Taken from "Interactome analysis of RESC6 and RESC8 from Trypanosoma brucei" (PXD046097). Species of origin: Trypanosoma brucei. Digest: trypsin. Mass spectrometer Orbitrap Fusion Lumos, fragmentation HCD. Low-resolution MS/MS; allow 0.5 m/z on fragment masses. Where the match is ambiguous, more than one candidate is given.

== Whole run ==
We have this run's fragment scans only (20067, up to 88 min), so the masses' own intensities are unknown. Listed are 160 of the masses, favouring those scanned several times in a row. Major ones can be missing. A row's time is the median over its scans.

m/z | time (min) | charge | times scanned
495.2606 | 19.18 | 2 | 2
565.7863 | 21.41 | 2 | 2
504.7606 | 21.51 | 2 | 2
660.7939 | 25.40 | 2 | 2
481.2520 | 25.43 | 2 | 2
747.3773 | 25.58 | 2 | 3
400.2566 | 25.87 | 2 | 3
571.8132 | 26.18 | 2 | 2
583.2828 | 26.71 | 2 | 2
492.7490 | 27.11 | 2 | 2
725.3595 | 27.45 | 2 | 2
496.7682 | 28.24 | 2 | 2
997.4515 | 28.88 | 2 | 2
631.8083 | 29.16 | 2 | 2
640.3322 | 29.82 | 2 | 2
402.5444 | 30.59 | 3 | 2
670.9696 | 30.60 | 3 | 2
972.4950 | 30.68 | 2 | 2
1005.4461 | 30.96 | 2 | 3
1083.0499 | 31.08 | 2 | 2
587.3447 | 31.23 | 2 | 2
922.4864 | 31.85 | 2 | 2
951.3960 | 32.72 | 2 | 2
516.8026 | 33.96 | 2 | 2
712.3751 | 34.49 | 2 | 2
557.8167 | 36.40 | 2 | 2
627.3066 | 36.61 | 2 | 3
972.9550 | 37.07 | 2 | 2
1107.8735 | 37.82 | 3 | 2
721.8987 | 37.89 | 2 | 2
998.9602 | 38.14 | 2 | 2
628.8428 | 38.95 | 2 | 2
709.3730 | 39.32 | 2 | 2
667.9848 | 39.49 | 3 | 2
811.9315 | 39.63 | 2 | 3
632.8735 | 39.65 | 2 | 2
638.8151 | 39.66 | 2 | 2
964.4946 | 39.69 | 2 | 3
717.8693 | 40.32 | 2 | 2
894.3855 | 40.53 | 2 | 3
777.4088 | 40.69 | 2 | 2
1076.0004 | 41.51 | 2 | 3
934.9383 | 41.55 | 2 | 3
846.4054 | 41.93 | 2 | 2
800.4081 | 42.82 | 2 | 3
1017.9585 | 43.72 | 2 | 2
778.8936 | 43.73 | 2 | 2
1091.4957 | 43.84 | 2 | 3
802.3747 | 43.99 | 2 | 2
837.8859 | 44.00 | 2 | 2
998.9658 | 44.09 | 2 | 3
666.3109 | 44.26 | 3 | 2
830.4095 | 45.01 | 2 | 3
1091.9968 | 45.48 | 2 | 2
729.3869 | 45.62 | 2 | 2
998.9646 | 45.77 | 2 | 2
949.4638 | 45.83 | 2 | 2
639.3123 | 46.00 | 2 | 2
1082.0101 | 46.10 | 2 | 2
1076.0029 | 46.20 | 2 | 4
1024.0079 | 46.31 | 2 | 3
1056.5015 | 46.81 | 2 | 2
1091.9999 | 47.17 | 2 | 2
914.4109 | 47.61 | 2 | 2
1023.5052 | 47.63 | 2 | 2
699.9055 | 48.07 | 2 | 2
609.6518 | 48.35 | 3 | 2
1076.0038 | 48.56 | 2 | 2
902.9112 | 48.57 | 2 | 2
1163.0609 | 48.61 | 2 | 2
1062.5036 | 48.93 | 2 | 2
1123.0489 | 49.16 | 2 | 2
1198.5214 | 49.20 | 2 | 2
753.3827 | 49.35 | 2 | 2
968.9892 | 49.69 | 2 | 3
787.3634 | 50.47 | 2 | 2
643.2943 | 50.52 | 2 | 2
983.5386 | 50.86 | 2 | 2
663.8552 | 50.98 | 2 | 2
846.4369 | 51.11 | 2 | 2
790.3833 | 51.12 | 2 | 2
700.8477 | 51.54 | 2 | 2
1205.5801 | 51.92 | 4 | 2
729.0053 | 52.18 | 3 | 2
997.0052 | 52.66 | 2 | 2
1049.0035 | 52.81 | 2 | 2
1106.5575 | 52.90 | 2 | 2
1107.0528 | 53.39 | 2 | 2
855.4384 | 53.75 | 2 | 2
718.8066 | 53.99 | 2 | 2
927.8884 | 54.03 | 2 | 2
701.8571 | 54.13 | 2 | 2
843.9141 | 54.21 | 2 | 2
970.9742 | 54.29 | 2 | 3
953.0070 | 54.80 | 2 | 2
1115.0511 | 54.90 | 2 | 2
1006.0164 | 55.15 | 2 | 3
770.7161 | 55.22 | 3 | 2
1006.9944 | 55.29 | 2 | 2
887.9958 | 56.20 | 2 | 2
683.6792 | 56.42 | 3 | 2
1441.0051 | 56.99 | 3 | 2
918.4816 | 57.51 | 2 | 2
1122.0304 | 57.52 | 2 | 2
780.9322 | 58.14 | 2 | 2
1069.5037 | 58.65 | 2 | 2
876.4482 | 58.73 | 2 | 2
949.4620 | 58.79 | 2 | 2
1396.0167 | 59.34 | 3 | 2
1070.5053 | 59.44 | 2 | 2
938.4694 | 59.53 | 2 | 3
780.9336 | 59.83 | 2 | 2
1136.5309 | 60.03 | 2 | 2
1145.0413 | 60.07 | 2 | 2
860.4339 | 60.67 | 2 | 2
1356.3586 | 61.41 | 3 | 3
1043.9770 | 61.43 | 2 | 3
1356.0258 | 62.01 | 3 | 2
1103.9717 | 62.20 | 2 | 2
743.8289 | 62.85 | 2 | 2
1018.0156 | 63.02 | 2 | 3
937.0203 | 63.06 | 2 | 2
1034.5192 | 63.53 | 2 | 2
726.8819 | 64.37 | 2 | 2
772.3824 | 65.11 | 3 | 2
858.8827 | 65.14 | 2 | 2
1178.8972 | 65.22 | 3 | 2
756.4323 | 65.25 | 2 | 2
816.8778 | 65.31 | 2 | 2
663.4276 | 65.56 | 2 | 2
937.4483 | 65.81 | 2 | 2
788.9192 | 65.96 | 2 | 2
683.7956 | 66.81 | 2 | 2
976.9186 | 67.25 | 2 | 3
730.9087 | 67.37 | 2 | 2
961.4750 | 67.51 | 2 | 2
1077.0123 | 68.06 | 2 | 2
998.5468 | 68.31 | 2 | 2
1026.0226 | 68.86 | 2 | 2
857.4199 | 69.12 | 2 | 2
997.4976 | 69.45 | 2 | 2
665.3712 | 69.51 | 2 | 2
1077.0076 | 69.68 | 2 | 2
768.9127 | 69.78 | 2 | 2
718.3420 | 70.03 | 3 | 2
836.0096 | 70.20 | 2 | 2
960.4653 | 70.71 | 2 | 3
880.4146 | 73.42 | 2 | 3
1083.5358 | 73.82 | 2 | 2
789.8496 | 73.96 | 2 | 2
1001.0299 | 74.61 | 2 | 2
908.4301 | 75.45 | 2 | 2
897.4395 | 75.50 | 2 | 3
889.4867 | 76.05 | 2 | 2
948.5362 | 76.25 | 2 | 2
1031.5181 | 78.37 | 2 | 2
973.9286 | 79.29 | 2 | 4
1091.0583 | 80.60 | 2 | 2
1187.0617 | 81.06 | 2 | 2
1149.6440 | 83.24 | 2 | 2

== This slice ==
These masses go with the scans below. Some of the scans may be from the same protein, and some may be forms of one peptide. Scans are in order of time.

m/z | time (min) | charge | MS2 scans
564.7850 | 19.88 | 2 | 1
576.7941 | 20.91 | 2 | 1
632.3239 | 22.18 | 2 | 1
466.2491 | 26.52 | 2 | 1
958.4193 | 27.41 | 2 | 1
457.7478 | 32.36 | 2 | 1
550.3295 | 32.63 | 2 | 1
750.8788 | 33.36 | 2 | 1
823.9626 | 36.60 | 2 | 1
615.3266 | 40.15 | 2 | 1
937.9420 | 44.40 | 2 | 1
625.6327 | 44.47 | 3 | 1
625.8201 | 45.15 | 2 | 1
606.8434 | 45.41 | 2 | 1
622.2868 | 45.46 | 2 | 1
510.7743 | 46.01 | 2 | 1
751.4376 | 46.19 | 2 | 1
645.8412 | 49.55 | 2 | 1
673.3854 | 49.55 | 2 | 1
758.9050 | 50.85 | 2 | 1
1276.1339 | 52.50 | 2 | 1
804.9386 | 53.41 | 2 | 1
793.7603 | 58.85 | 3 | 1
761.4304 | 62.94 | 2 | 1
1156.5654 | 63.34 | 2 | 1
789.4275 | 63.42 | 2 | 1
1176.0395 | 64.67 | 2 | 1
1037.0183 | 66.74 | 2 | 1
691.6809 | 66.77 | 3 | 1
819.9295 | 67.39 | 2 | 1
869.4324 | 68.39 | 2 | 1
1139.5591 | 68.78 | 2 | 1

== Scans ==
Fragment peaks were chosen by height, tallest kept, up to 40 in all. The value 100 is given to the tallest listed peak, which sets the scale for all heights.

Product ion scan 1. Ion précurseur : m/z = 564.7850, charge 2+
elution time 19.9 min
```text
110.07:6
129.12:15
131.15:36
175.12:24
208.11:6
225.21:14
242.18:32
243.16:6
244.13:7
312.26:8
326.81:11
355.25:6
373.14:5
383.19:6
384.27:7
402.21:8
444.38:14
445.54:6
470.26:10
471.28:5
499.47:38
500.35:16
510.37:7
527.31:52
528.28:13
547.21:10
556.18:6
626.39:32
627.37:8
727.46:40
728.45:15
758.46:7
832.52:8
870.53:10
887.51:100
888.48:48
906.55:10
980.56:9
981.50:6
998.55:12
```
ID: IQC[Carbamidomethyl]TVGSAHR (prob. 99%)
Fragment annotation: {"immonium H": 110.07, "y1": 175.12, "b2-NH3": 225.21, "b2": 242.18, "y2": 312.26, "y7-H2O++": 355.25, "y3": 383.19, "b3-H2O": 384.27, "b3": 402.21, "y8++": 444.38, "y4": 470.26, "y9-H2O++": 499.47, "y5-NH3": 510.37, "y5": 527.31, "y5 13C": 528.28, "y6": 626.39, "y6 13C": 627.37, "y7": 727.46, "y7 13C": 728.45, "y8": 887.51, "y8 13C": 888.48, "y9-NH3": 998.55}

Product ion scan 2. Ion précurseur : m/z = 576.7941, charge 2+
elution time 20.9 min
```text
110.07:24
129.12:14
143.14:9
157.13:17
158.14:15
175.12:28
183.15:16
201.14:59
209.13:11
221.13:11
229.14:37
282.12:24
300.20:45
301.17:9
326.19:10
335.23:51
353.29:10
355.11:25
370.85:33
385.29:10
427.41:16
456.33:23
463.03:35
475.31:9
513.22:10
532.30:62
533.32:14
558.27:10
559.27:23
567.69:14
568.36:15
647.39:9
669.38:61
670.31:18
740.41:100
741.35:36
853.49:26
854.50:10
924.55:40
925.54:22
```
ID: EVAIAHGNGER (prob. 99%)
Fragment annotation: {"immonium H": 110.07, "y1-H2O": 157.13, "y1": 175.12, "a2": 201.14, "b2": 229.14, "b3-H2O": 282.12, "b3": 300.20, "y6++": 335.23, "y7++": 370.85, "a4": 385.29, "y8++": 427.41, "a5": 456.33, "y9++": 463.03, "y4": 475.31, "y5": 532.30, "y5 13C": 533.32, "precursor-H2O++": 567.69, "y6": 669.38, "y6 13C": 670.31, "y7": 740.41, "y7 13C": 741.35, "y8": 853.49, "y8 13C": 854.50, "y9": 924.55, "y9 13C": 925.54}

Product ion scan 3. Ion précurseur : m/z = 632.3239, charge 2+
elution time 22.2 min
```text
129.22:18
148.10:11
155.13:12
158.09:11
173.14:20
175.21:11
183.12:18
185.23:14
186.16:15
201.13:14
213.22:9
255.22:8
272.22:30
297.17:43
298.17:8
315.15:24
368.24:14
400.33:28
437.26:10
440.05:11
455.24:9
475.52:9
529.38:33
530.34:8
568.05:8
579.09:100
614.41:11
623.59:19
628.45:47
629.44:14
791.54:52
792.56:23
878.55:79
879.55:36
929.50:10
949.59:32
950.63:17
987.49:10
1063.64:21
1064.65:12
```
ID: EANASYVEKPR (prob. 99%)
Fragment annotation: {"a2": 173.14, "y1": 175.21, "b2-H2O": 183.12, "b2": 201.13, "y2-NH3": 255.22, "y2": 272.22, "b3-H2O": 297.17, "b3": 315.15, "b4-H2O": 368.24, "y3": 400.33, "y7++": 440.05, "b5-H2O": 455.24, "y8++": 475.52, "y4": 529.38, "y4 13C": 530.34, "y10++": 568.05, "precursor-H2O++": 623.59, "y5": 628.45, "y5 13C": 629.44, "y6": 791.54, "y6 13C": 792.56, "y7": 878.55, "y7 13C": 879.55, "y8": 949.59, "y8 13C": 950.63, "y9": 1063.64, "y9 13C": 1064.65}

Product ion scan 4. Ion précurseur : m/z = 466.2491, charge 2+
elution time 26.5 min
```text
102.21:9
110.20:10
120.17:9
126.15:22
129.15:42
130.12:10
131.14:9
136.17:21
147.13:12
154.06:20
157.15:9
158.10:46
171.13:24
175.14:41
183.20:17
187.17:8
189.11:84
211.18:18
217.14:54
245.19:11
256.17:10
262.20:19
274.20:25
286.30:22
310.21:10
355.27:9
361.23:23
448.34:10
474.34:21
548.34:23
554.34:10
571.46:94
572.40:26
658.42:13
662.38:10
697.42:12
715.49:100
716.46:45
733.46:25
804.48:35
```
ID: SEGSPLVSR (prob. 99%)
Fragment annotation: {"y1-H2O": 157.15, "y1-NH3": 158.10, "y1": 175.14, "a2": 189.11, "b2": 217.14, "y2-NH3": 245.19, "b3-H2O": 256.17, "y2": 262.20, "b3": 274.20, "y5++": 286.30, "y3 or b4": 361.23, "y4": 474.34, "y5": 571.46, "y5 13C": 572.40, "y6": 658.42, "y7-H2O": 697.42, "y7": 715.49, "y7 13C": 716.46}

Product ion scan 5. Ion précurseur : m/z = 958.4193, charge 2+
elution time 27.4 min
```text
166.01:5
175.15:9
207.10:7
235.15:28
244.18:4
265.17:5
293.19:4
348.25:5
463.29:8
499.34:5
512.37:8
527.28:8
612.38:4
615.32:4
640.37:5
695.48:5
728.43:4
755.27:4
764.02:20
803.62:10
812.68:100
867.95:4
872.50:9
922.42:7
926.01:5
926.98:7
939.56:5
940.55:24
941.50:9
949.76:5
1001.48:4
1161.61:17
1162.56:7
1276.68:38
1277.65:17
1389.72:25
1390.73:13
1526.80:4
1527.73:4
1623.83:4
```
ID: YEPHIDC[Carbamidomethyl]EGSSEHSIR (prob. 99%)
Fragment annotation: {"y1": 175.15, "a2": 265.17, "b2": 293.19, "a4": 499.34, "y4": 512.37, "b4": 527.28, "a5": 612.38, "b5": 640.37, "y12++": 695.48, "y6": 728.43, "y13++": 764.02, "y14-H2O++": 803.62, "y14++": 812.68, "y15-H2O++": 867.95, "y8": 872.50, "y9": 1001.48, "y10": 1161.61, "y10 13C": 1162.56, "y11": 1276.68, "y11 13C": 1277.65, "y12": 1389.72, "y12 13C": 1390.73, "y13": 1526.80, "y13 13C": 1527.73, "y14": 1623.83}

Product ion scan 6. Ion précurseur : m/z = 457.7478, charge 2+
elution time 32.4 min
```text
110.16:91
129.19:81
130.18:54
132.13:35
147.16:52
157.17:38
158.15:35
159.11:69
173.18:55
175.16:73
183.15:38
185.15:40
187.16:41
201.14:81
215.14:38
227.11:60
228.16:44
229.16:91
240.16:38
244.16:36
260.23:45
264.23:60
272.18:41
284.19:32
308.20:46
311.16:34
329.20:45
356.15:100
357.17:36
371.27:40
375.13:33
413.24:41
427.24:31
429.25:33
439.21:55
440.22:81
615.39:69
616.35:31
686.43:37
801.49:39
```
ID: IDAPEELK (prob. 90%)
Fragment annotation: {"y1-H2O": 129.19, "y1": 147.16, "a2": 201.14, "b2": 229.16, "y2": 260.23, "a3": 272.18, "y5++": 308.20, "y5": 615.39, "y5 13C": 616.35, "y6": 686.43, "y7": 801.49}

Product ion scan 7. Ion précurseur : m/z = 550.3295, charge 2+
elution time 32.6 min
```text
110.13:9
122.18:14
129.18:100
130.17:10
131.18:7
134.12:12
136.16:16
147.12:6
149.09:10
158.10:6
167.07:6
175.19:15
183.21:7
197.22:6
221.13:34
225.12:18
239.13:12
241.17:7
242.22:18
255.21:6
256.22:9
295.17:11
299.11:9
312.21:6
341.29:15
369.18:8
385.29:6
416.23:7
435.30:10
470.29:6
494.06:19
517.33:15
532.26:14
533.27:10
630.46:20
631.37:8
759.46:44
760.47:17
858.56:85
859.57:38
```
ID: LKVELTSGPR (prob. 99%)
Fragment annotation: {"y1-NH3": 158.10, "y1": 175.19, "b2-NH3": 225.12, "b2": 242.22, "y2-NH3": 255.21, "y3-NH3": 312.21, "b3": 341.29, "y4": 416.23, "b4": 470.29, "y9++": 494.06, "y5": 517.33, "y6": 630.46, "y6 13C": 631.37, "y7": 759.46, "y7 13C": 760.47, "y8": 858.56, "y8 13C": 859.57}

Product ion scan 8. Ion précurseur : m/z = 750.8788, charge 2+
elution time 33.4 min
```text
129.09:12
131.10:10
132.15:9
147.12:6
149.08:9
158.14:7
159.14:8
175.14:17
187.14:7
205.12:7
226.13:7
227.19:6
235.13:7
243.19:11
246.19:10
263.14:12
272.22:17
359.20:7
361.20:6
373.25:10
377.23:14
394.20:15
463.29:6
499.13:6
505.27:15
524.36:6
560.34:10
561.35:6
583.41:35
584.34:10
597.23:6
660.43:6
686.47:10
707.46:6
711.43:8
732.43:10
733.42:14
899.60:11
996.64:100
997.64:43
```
ID: FDNQPSTQPLTPR (prob. 99%)
Fragment annotation: {"y1-NH3": 158.14, "y1": 175.14, "a2": 235.13, "b2": 263.14, "y2": 272.22, "b3-H2O": 359.20, "y3": 373.25, "b3": 377.23, "b4": 505.27, "y5": 583.41, "y6": 711.43, "y8": 899.60, "y9": 996.64, "y9 13C": 997.64}

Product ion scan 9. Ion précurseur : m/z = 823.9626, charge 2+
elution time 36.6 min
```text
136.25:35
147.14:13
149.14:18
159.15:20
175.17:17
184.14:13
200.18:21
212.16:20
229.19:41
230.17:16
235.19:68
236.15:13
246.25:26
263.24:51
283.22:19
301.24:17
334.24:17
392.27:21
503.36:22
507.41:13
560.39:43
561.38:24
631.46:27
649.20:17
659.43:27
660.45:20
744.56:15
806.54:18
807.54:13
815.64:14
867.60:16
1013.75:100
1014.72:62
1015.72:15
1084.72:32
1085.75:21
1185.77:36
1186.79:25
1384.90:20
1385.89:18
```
ID: YVAQTAPTAIKDQLK (prob. 99%)
Fragment annotation: {"y1": 147.14, "a2": 235.19, "b2": 263.24, "b3": 334.24, "y4": 503.36, "y9++": 507.41, "y5": 631.46, "y6": 744.56, "y9": 1013.75, "y9 13C": 1014.72, "y10": 1084.72, "y10 13C": 1085.75, "y11": 1185.77, "y11 13C": 1186.79, "y13": 1384.90, "y13 13C": 1385.89}

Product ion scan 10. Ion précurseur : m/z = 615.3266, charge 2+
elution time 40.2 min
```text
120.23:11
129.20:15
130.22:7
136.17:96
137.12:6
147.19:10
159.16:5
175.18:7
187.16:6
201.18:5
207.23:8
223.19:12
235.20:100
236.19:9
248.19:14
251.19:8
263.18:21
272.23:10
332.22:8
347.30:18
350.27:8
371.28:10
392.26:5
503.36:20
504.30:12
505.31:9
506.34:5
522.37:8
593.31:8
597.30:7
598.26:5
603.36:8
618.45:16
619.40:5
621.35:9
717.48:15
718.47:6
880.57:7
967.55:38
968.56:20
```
ID: YVSYVDGVVTK (prob. 99%)
Fragment annotation: {"y1-H2O": 129.20, "y1": 147.19, "a2": 235.20, "y2": 248.19, "b2": 263.18, "b3-H2O": 332.22, "y3": 347.30, "b3": 350.27, "y5": 503.36, "y6": 618.45, "y6 13C": 619.40, "y7": 717.48, "y7 13C": 718.47, "y8": 880.57, "y9": 967.55, "y9 13C": 968.56}

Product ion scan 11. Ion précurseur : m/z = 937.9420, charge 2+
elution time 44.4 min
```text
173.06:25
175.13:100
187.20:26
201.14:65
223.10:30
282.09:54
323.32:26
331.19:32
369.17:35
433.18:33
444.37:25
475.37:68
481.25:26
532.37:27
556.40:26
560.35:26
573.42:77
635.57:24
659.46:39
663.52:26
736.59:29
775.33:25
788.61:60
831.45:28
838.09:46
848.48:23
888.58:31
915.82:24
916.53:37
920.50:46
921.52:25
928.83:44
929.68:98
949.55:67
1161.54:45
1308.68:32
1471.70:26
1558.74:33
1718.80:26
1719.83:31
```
ID: VTVSYFNDTC[Carbamidomethyl]DELRR (prob. 99%)
Fragment annotation: {"a2": 173.06, "y1": 175.13, "b2": 201.14, "y2": 331.19, "b4-H2O": 369.17, "y3": 444.37, "y7++": 475.37, "b5-H2O": 532.37, "y4-NH3": 556.40, "y4": 573.42, "y10++": 663.52, "y12++": 788.61, "y6-NH3": 831.45, "y13++": 838.09, "y6": 848.48, "y14++": 888.58, "precursor-H2O++": 928.83, "y7": 949.55, "y9-NH3": 1161.54, "y11-NH3": 1471.70}

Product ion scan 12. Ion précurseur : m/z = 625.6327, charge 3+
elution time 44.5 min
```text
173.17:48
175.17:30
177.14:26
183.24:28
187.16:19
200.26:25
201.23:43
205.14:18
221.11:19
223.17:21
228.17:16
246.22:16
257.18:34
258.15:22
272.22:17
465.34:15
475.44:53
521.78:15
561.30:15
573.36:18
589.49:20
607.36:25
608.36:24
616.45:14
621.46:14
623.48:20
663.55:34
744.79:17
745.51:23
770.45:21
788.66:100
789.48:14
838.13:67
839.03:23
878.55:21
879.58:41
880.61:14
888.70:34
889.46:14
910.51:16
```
Same neutral mass as scan 11, at another charge and at about the same time. Shared peaks include scan 11's b2, y1, y4, y7++, y10++, y12++, y13++ and y14++.
ID: VTVSYFNDTC[Carbamidomethyl]DELRR (prob. 99%)
Fragment annotation: {"a2": 173.17, "y1": 175.17, "b2": 201.23, "a3": 272.22, "y7++": 475.44, "y4": 573.36, "y10++": 663.55, "y11++": 744.79, "y12++": 788.66, "y13++": 838.13, "y14-H2O++": 879.58, "y14++": 888.70}

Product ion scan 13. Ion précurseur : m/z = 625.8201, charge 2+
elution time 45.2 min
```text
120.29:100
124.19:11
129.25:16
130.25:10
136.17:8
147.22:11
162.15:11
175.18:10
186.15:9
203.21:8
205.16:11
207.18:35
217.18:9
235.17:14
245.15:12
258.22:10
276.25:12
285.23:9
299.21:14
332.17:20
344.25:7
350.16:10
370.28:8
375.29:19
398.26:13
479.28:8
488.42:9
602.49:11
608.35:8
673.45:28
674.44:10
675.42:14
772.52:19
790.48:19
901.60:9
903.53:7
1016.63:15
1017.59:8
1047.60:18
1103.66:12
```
ID: FSDEVANIVEK (prob. 99%)
Fragment annotation: {"y1-H2O": 129.25, "y1": 147.22, "a2": 207.18, "b2-H2O": 217.18, "b2": 235.17, "y2-H2O": 258.22, "y2": 276.25, "b3-H2O": 332.17, "b3": 350.16, "y3": 375.29, "b4": 479.28, "y4": 488.42, "y5": 602.49, "y6": 673.45, "y6 13C": 674.44, "y7": 772.52, "y8": 901.60, "y9": 1016.63, "y9 13C": 1017.59, "y10": 1103.66}

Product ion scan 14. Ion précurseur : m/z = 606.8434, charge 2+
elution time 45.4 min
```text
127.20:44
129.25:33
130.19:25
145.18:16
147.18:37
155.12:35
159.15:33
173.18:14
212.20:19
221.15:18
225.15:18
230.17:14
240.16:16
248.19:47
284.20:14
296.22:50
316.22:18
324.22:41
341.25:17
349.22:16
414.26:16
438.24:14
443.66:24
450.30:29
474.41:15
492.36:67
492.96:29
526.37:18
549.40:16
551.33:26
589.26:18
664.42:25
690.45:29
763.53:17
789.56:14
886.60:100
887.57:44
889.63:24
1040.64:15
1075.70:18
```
ID: HWNLLVTTTK (prob. 99%)
Fragment annotation: {"y1-H2O": 129.25, "y1": 147.18, "immonium W": 159.15, "y2-H2O": 230.17, "y2": 248.19, "a2": 296.22, "b2": 324.22, "y3": 349.22, "b3": 438.24, "y4": 450.30, "y5": 549.40, "b4": 551.33, "b5": 664.42, "b6": 763.53, "y8": 889.63, "y9": 1075.70}

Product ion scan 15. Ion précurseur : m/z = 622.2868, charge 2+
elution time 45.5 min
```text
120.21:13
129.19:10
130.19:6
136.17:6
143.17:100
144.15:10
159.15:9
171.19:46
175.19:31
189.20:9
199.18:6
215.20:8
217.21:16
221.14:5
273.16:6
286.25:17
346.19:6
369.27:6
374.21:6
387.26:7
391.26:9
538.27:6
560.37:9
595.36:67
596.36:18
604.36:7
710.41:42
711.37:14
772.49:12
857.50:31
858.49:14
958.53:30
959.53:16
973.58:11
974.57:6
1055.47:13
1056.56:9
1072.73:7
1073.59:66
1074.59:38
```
ID: AVDTFDGFTDR (prob. 99%)
Fragment annotation: {"immonium F": 120.21, "a2": 143.17, "b2": 171.19, "y1": 175.19, "y2-NH3": 273.16, "b3": 286.25, "b4-H2O": 369.27, "y3-NH3": 374.21, "b4": 387.26, "y3": 391.26, "y4": 538.27, "y5": 595.36, "y5 13C": 596.36, "y6": 710.41, "y6 13C": 711.37, "y7": 857.50, "y7 13C": 858.49, "y8": 958.53, "y8 13C": 959.53, "y9-H2O": 1055.47, "y9": 1073.59, "y9 13C": 1074.59}

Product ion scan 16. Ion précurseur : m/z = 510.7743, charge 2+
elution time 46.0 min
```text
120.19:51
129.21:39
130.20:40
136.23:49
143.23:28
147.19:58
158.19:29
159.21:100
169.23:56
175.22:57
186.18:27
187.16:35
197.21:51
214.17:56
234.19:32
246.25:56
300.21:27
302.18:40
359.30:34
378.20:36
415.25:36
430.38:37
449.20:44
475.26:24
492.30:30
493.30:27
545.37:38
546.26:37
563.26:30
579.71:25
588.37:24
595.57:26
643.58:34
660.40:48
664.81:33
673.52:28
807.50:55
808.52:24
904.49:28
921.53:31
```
ID: VNFDDALVK (prob. 99%)
Fragment annotation: {"immonium F": 120.19, "y1-H2O": 129.21, "y1": 147.19, "a2": 186.18, "b2": 214.17, "y2": 246.25, "y3": 359.30, "y4": 430.38, "y5": 545.37, "a5": 563.26, "y6": 660.40, "y7": 807.50, "y7 13C": 808.52, "y8-NH3": 904.49, "y8": 921.53}

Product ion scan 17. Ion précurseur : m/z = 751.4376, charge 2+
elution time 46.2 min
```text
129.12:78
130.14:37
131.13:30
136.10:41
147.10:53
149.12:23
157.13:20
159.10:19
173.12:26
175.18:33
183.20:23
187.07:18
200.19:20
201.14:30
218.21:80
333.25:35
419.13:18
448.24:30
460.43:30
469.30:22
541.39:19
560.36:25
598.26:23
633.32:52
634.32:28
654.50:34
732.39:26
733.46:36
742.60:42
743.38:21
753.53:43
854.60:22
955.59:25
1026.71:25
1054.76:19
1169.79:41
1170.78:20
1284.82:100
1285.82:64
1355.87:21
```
ID: RLGTILVTTVDDAK (prob. 99%)
Fragment annotation: {"a1": 129.12, "y1": 147.10, "y2-H2O": 200.19, "y2-NH3": 201.14, "y2": 218.21, "y3": 333.25, "y4": 448.24, "b5": 541.39, "b6": 654.50, "y7-NH3": 732.39, "precursor-H2O++": 742.60, "b7": 753.53, "b8": 854.60, "b9": 955.59, "a10": 1026.71, "b10": 1054.76, "b11": 1169.79, "b11 13C": 1170.78, "b12": 1284.82, "b12 13C": 1285.82, "b13": 1355.87}

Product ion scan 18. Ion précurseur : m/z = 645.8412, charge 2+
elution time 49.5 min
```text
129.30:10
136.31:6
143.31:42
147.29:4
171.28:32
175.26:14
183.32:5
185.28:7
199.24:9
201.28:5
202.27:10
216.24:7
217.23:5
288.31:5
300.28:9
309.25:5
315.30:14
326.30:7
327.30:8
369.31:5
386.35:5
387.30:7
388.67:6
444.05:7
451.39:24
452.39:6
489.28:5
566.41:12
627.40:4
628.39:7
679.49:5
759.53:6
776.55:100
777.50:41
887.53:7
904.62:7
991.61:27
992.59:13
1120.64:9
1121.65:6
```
ID: GLESQPIDYLR (prob. 99%)
Fragment annotation: {"immonium Y": 136.31, "a2": 143.31, "b2": 171.28, "y1": 175.26, "y2": 288.31, "b3": 300.28, "b4-H2O": 369.31, "b4": 387.30, "y3": 451.39, "y3 13C": 452.39, "y4": 566.41, "y5": 679.49, "y6-NH3": 759.53, "y6": 776.55, "y6 13C": 777.50, "y7-NH3": 887.53, "y7": 904.62, "y8": 991.61, "y8 13C": 992.59, "y9": 1120.64, "y9 13C": 1121.65}

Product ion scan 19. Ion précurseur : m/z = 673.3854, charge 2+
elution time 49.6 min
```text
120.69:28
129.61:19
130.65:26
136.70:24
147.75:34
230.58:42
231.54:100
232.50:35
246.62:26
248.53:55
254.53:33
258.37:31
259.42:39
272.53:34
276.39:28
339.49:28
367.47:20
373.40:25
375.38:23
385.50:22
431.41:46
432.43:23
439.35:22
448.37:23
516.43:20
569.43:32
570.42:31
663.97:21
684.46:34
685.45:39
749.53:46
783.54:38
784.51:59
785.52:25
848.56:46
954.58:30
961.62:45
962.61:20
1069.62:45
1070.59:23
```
ID: LGTILVTTVDDAK (prob. 90%)
Fragment annotation: {"b4-H2O": 367.47, "y7++": 375.38, "b4": 385.50, "y4": 448.37, "y7": 749.53, "y8": 848.56, "y9": 961.62, "y9 13C": 962.61}

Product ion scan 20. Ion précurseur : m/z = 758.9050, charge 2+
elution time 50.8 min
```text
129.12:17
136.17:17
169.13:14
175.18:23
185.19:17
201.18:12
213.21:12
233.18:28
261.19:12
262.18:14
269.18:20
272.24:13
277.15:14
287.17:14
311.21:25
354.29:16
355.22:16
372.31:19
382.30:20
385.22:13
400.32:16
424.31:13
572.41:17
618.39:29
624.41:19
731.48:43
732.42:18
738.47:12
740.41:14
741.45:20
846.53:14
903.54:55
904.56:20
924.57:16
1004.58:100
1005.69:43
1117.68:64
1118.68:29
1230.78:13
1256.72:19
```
ID: AGASLLTGDIGAEVSR (prob. 99%)
Fragment annotation: {"b2": 129.12, "y1": 175.18, "y2": 262.18, "b4-H2O": 269.18, "b4": 287.17, "a5": 372.31, "b5-H2O": 382.30, "b5": 400.32, "y6": 618.39, "y7": 731.48, "y7 13C": 732.42, "y8": 846.53, "y9": 903.54, "y9 13C": 904.56, "y10": 1004.58, "y10 13C": 1005.69, "y11": 1117.68, "y11 13C": 1118.68, "y12": 1230.78}

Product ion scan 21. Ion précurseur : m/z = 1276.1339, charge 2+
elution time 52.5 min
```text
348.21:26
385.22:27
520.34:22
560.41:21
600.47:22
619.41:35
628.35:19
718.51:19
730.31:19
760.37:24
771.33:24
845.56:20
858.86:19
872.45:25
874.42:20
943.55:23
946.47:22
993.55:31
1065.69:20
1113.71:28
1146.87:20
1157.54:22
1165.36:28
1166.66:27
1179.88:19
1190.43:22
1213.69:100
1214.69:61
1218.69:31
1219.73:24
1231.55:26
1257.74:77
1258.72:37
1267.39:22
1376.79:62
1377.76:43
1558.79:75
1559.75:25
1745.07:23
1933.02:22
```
ID: VILHGVVC[Carbamidomethyl]DPENPLFTPEGC[Carbamidomethyl]AAR (prob. 90%)
Fragment annotation: {"b5": 520.34, "b6": 619.41, "b7": 718.51, "y7": 760.37, "b9": 993.55, "y20++": 1113.71, "y11": 1218.69, "precursor-H2O++": 1267.39, "y14": 1558.79, "y14 13C": 1559.75, "y17": 1933.02}

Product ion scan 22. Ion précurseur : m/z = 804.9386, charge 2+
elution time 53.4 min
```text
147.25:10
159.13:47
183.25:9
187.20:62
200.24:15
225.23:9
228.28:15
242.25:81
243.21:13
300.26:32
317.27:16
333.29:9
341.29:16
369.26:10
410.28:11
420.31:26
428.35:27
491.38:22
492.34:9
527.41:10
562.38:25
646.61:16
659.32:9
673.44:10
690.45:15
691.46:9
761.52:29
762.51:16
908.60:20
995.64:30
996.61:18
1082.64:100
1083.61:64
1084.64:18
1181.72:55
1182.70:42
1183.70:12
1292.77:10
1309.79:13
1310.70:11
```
ID: SVLQVSSFAQAASSVK (prob. 99%)
Fragment annotation: {"y1": 147.25, "a2": 159.13, "b2": 187.20, "y2-H2O": 228.28, "b3": 300.26, "y3": 333.29, "b4-H2O": 410.28, "y4": 420.31, "b4": 428.35, "y5": 491.38, "y5 13C": 492.34, "b5": 527.41, "y6": 562.38, "y13-H2O++": 646.61, "a7 or y7-NH3": 673.44, "y7": 690.45, "y8": 761.52, "y8 13C": 762.51, "y9": 908.60, "y10": 995.64, "y10 13C": 996.61, "y11": 1082.64, "y11 13C": 1083.61, "y12": 1181.72, "y12 13C": 1182.70, "y13-NH3": 1292.77, "y13": 1309.79, "y13 13C": 1310.70}

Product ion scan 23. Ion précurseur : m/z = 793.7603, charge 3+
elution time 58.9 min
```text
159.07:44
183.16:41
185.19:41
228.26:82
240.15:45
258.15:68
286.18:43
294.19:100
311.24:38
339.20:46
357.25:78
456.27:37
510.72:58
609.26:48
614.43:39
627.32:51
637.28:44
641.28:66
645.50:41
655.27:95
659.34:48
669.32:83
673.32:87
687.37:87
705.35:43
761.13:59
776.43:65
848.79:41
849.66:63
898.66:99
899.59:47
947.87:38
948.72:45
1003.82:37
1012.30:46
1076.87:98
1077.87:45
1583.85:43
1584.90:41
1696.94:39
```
ID: VKEQVVLFEESLRQEAAEFK (prob. 90%)
Fragment annotation: {"b2": 228.26, "y2": 294.19, "b3-H2O": 339.20, "b3": 357.25, "y19+++": 761.13, "y14++": 848.79, "y15++": 898.66, "y16++": 947.87, "y17++": 1012.30, "y18++": 1076.87, "y13": 1583.85, "y13 13C": 1584.90, "y14": 1696.94}

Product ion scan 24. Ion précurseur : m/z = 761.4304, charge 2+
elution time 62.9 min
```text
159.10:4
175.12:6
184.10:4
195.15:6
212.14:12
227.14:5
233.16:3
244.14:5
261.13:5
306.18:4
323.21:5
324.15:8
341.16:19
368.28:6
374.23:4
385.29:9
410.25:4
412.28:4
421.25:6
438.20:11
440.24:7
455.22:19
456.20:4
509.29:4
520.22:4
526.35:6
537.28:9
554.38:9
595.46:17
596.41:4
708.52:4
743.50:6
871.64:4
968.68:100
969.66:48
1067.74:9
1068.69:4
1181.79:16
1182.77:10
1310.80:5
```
ID: NPENVPYLPIPLR (prob. 99%)
Fragment annotation: {"y1": 175.12, "a2": 184.10, "b2-NH3": 195.15, "b2": 212.14, "b3-H2O": 323.21, "b3-NH3": 324.15, "b3": 341.16, "y3-NH3": 368.28, "y3": 385.29, "b4-NH3": 438.20, "b4": 455.22, "b4 13C": 456.20, "a5": 526.35, "b5-NH3": 537.28, "b5": 554.38, "y5": 595.46, "y5 13C": 596.41, "y6": 708.52, "y7": 871.64, "y8": 968.68, "y8 13C": 969.66, "y9": 1067.74, "y9 13C": 1068.69, "y10": 1181.79, "y10 13C": 1182.77, "y11": 1310.80}

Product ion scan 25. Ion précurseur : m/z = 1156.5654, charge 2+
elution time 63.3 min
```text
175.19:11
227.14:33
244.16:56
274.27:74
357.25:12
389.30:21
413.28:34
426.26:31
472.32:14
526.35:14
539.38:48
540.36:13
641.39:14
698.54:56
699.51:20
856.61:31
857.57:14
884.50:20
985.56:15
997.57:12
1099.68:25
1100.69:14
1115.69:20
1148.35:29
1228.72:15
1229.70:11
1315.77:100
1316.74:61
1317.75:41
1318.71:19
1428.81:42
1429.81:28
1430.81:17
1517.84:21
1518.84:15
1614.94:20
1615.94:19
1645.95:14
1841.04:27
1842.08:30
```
ID: DQLDPEWISENEGTPLVDVR (prob. 99%)
Fragment annotation: {"y1": 175.19, "b2-NH3": 227.14, "b2": 244.16, "y2": 274.27, "b3": 357.25, "y3": 389.30, "b4": 472.32, "y6": 698.54, "y6 13C": 699.51, "y8": 856.61, "y8 13C": 857.57, "b7": 884.50, "y9": 985.56, "b8": 997.57, "y10": 1099.68, "y10 13C": 1100.69, "y11": 1228.72, "y11 13C": 1229.70, "y12": 1315.77, "y12 13C": 1316.74, "y13": 1428.81, "y13 13C": 1429.81, "y14": 1614.94, "y14 13C": 1615.94, "y16": 1841.04, "y16 13C": 1842.08}

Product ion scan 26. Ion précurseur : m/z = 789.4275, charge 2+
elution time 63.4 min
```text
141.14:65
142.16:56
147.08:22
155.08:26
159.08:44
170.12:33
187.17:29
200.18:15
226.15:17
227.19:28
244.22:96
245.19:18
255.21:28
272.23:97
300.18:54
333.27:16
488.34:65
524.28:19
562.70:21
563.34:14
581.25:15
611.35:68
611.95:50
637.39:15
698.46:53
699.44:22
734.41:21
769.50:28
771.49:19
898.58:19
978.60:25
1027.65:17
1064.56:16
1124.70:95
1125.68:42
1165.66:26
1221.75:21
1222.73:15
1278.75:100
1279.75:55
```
ID: LWGPPEEAPLPFPK (prob. 99%)
Fragment annotation: {"y1": 147.08, "immonium W": 159.08, "y2-H2O": 226.15, "y2-NH3": 227.19, "y2": 244.22, "a2": 272.23, "b2": 300.18, "y4": 488.34, "y11++": 611.35, "y6": 698.46, "y6 13C": 699.44, "y7": 769.50, "y8": 898.58, "y9": 1027.65, "y10": 1124.70, "y10 13C": 1125.68, "y11": 1221.75, "y11 13C": 1222.73, "y12": 1278.75, "y12 13C": 1279.75}

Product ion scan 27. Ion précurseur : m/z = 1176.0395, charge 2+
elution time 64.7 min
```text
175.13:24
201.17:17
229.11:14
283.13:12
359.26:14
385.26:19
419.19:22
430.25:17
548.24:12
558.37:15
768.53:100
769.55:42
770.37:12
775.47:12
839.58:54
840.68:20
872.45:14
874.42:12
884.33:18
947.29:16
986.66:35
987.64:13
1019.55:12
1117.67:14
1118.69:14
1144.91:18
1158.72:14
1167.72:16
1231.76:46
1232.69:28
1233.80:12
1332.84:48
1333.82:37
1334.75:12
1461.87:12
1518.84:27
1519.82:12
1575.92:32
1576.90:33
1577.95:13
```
ID: EVMGDDEGGETGGMFAPIQAAIR (prob. 99%)
Fragment annotation: {"y1": 175.13, "a2": 201.17, "b2": 229.11, "y3": 359.26, "y4": 430.25, "y5": 558.37, "y7": 768.53, "y7 13C": 769.55, "y8": 839.58, "y8 13C": 840.68, "b9-H2O": 872.45, "y9": 986.66, "y9 13C": 987.64, "b10": 1019.55, "y10": 1117.67, "y12": 1231.76, "y12 13C": 1232.69, "y13": 1332.84, "y13 13C": 1333.82, "y14": 1461.87, "y15": 1518.84, "y15 13C": 1519.82, "y16": 1575.92, "y16 13C": 1576.90}

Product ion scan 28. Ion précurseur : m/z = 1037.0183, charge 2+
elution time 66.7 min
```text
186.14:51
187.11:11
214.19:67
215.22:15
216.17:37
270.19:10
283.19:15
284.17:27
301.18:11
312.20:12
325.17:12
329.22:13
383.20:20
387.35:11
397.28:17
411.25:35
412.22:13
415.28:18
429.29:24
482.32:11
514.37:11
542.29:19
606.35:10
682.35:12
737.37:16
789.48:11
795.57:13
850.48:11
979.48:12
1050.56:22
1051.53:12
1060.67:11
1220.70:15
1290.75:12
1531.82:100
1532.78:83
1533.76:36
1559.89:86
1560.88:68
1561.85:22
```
ID: NVSQIPDVAVAELMEDTNK (prob. 99%)
Fragment annotation: {"a2": 186.14, "b2": 214.19, "b3-H2O": 283.19, "b3-NH3": 284.17, "b3": 301.18, "b4-H2O": 411.25, "b4": 429.29, "a5": 514.37, "b5": 542.29, "y5": 606.35, "y6 or b7-NH3": 737.37, "y7": 850.48, "y8": 979.48, "y9": 1050.56, "y9 13C": 1051.53, "y11": 1220.70, "y14": 1531.82, "y14 13C": 1532.78}

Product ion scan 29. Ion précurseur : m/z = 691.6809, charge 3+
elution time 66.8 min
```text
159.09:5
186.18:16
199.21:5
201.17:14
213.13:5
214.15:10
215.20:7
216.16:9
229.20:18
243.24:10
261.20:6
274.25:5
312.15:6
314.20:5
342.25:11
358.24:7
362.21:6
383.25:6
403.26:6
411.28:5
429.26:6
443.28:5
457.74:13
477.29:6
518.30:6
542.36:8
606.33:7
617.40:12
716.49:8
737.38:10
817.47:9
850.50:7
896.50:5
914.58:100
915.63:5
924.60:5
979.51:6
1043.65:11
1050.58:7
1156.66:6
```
The same neutral mass as scan 28, in a different charge state and at about the same time. The peaks in common include scan 28's b2, b4, b5, y5, y7, y8 and y9.
ID: NVSQIPDVAVAELMEDTNK (prob. 99%)
Fragment annotation: {"a2": 186.18, "b2": 214.15, "y2-H2O": 243.24, "y2": 261.20, "y3": 362.21, "b4-H2O": 411.28, "b4": 429.26, "y4": 477.29, "b5": 542.36, "y5": 606.33, "y6": 737.38, "y7": 850.50, "b9": 924.60, "y8": 979.51, "y9": 1050.58}

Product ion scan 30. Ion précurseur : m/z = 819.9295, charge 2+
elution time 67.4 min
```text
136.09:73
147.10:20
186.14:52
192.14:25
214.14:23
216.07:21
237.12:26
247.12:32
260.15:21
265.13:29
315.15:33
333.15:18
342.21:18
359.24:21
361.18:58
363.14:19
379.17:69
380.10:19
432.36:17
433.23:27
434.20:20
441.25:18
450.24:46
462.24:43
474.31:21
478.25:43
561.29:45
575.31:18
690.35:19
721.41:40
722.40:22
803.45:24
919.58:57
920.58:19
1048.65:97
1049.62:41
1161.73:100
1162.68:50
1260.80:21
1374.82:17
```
ID: YTNVIEVVC[Carbamidomethyl]SDVLK (prob. 99%)
Fragment annotation: {"y1": 147.10, "a2": 237.12, "b2-H2O": 247.12, "y2": 260.15, "b2": 265.13, "y3-NH3": 342.21, "y3": 359.24, "b3-H2O": 361.18, "b3": 379.17, "b3 13C": 380.10, "y4": 474.31, "b4": 478.25, "y5": 561.29, "y6": 721.41, "y6 13C": 722.40, "y7-NH3": 803.45, "y8": 919.58, "y8 13C": 920.58, "y9": 1048.65, "y9 13C": 1049.62, "y10": 1161.73, "y10 13C": 1162.68, "y11": 1260.80, "y12": 1374.82}

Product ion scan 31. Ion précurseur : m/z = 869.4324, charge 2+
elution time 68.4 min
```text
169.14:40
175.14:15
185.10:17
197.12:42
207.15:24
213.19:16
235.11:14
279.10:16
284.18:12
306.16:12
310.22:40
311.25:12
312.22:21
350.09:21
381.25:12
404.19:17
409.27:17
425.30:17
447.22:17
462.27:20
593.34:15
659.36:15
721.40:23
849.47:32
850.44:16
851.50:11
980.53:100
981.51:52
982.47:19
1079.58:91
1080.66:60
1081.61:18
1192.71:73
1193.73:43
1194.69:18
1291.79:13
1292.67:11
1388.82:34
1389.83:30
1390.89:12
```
ID: AYDPVLVMQQMGVMR (prob. 99%)
Fragment annotation: {"y1": 175.14, "a2": 207.15, "b2": 235.11, "y2": 306.16, "b3": 350.09, "y7++": 425.30, "b4": 447.22, "y4": 462.27, "y5": 593.34, "b6": 659.36, "y6": 721.40, "y7": 849.47, "y7 13C": 850.44, "y8": 980.53, "y8 13C": 981.51, "y9": 1079.58, "y9 13C": 1080.66, "y10": 1192.71, "y10 13C": 1193.73, "y11": 1291.79, "y11 13C": 1292.67, "y12": 1388.82, "y12 13C": 1389.83}

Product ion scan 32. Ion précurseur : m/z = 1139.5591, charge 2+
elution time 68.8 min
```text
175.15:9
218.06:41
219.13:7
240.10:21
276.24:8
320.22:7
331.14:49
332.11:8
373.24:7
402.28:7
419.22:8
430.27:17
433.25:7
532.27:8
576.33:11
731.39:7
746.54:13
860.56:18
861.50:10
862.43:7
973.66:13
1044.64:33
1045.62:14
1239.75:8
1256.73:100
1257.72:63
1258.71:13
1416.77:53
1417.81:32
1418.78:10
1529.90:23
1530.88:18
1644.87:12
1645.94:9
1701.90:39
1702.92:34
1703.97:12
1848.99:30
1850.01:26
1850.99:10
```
ID: GC[Carbamidomethyl]IVFGDLC[Carbamidomethyl]PDALNGLNSVTR (prob. 99%)
Fragment annotation: {"y1": 175.15, "b2": 218.06, "y2": 276.24, "b3": 331.14, "a4": 402.28, "b4": 430.27, "y5": 576.33, "b7-H2O": 731.39, "y7": 746.54, "y8": 860.56, "y8 13C": 861.50, "y9": 973.66, "y10": 1044.64, "y10 13C": 1045.62, "y12-NH3": 1239.75, "y12": 1256.73, "y12 13C": 1257.72, "y13": 1416.77, "y13 13C": 1417.81, "y14": 1529.90, "y14 13C": 1530.88, "y15": 1644.87, "y15 13C": 1645.94, "y16": 1701.90, "y17": 1848.99, "y17 13C": 1850.01}

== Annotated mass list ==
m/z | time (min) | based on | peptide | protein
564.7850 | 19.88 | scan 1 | IQC[Carbamidomethyl]TVGSAHR | Uncharacterized protein (Q38FZ3)
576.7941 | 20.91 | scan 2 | EVAIAHGNGER | Tb04.2L9.440
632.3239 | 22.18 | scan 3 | EANASYVEKPR | Dynein heavy chain, putative (Q386I6)
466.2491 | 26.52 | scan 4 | SEGSPLVSR | Dynein heavy chain, putative (Q386I6)
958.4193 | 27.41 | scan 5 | YEPHIDC[Carbamidomethyl]EGSSEHSIR | Dynein heavy chain, putative (Q386I6)
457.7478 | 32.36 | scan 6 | IDAPEELK | Dynein heavy chain, putative (Q386I6)
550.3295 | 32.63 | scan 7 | LKVELTSGPR | Tb03.48K5.720
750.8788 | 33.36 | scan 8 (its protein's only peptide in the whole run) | FDNQPSTQPLTPR | Aldehyde dehydrogenase, putative (Q586Y8) (rests on one peptide)
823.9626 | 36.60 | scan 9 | YVAQTAPTAIKDQLK | Tb03.48K5.720
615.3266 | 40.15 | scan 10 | YVSYVDGVVTK | Dynein heavy chain, putative (Q386I6)
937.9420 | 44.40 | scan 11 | VTVSYFNDTC[Carbamidomethyl]DELRR | Paraflagellar rod component (Q389W3)
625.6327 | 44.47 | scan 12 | VTVSYFNDTC[Carbamidomethyl]DELRR | Paraflagellar rod component (Q389W3)
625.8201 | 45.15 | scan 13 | FSDEVANIVEK | Dynein heavy chain, putative (Q386I6)
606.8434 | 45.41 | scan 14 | HWNLLVTTTK | Dynein heavy chain, putative (Q386I6)
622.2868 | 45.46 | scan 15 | AVDTFDGFTDR | Dynein heavy chain, putative (Q386I6)
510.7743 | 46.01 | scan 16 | VNFDDALVK | Dynein heavy chain, putative (Q386I6)
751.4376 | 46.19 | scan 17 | RLGTILVTTVDDAK | Dynein heavy chain, putative (Q386I6)
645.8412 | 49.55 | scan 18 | GLESQPIDYLR | Tb03.48K5.720
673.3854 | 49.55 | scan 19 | LGTILVTTVDDAK | Dynein heavy chain, putative (Q386I6)
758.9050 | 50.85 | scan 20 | AGASLLTGDIGAEVSR | Tb03.48K5.720
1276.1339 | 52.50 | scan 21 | VILHGVVC[Carbamidomethyl]DPENPLFTPEGC[Carbamidomethyl]AAR | Paraflagellar rod component (Q389W3)
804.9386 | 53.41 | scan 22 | SVLQVSSFAQAASSVK | Paraflagellar rod component (Q389W3)
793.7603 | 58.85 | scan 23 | VKEQVVLFEESLRQEAAEFK | Dynein heavy chain, putative (Q386I6)
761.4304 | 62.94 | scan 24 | NPENVPYLPIPLR | Uncharacterized protein (Q38FZ3)
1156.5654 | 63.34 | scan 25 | DQLDPEWISENEGTPLVDVR | Dynein heavy chain, putative (Q386I6)
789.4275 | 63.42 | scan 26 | LWGPPEEAPLPFPK | NADPH--hemoprotein reductase (Q384R3)
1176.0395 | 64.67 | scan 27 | EVMGDDEGGETGGMFAPIQAAIR | Dynein heavy chain, putative (Q386I6)
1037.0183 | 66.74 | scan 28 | NVSQIPDVAVAELMEDTNK | Dynein heavy chain, putative (Q386I6)
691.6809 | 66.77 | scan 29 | NVSQIPDVAVAELMEDTNK | Dynein heavy chain, putative (Q386I6)
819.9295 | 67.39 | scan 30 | YTNVIEVVC[Carbamidomethyl]SDVLK | Dynein heavy chain, putative (Q386I6)
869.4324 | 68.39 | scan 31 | AYDPVLVMQQMGVMR | Tb03.48K5.720
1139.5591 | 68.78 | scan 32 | GC[Carbamidomethyl]IVFGDLC[Carbamidomethyl]PDALNGLNSVTR | Dynein heavy chain, putative (Q386I6)

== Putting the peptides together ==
- Scans 1 and 24: 2 peptides of Uncharacterized protein (Tb09.160.0470, Q38FZ3). These scans cover residues 297-306 and 568-580 of its 734 residues.
- Scans 3, 4, 5, 6, 10, 13, 14, 15, 16, 17, 19, 23, 25, 27, 28, 29, 30 and 32: 17 peptides of Dynein heavy chain, putative (Tb11.02.0760, Q386I6). These scans cover residues 72-79, 101-121, 134-152, 508-521, 529-539, 669-677, 868-876, 884-894, 909-928, 944-959, 1177-1199, 1257-1276, 1421-1430, 1455-1465, 1599-1612 and 1747-1757 of its 4658 residues.
- Scans 7, 9, 18, 20 and 31: 5 peptides of Transmembrane protein (Tb03.48K5.720, Q582P1). These scans cover residues 104-119, 254-264, 269-293 and 328-342 of its 474 residues.
- Scans 11, 12, 21 and 22: 3 peptides of Paraflagellar rod component (Tb10.6k15.0140, Q389W3). These scans cover residues 134-156, 256-270 and 314-329 of its 331 residues.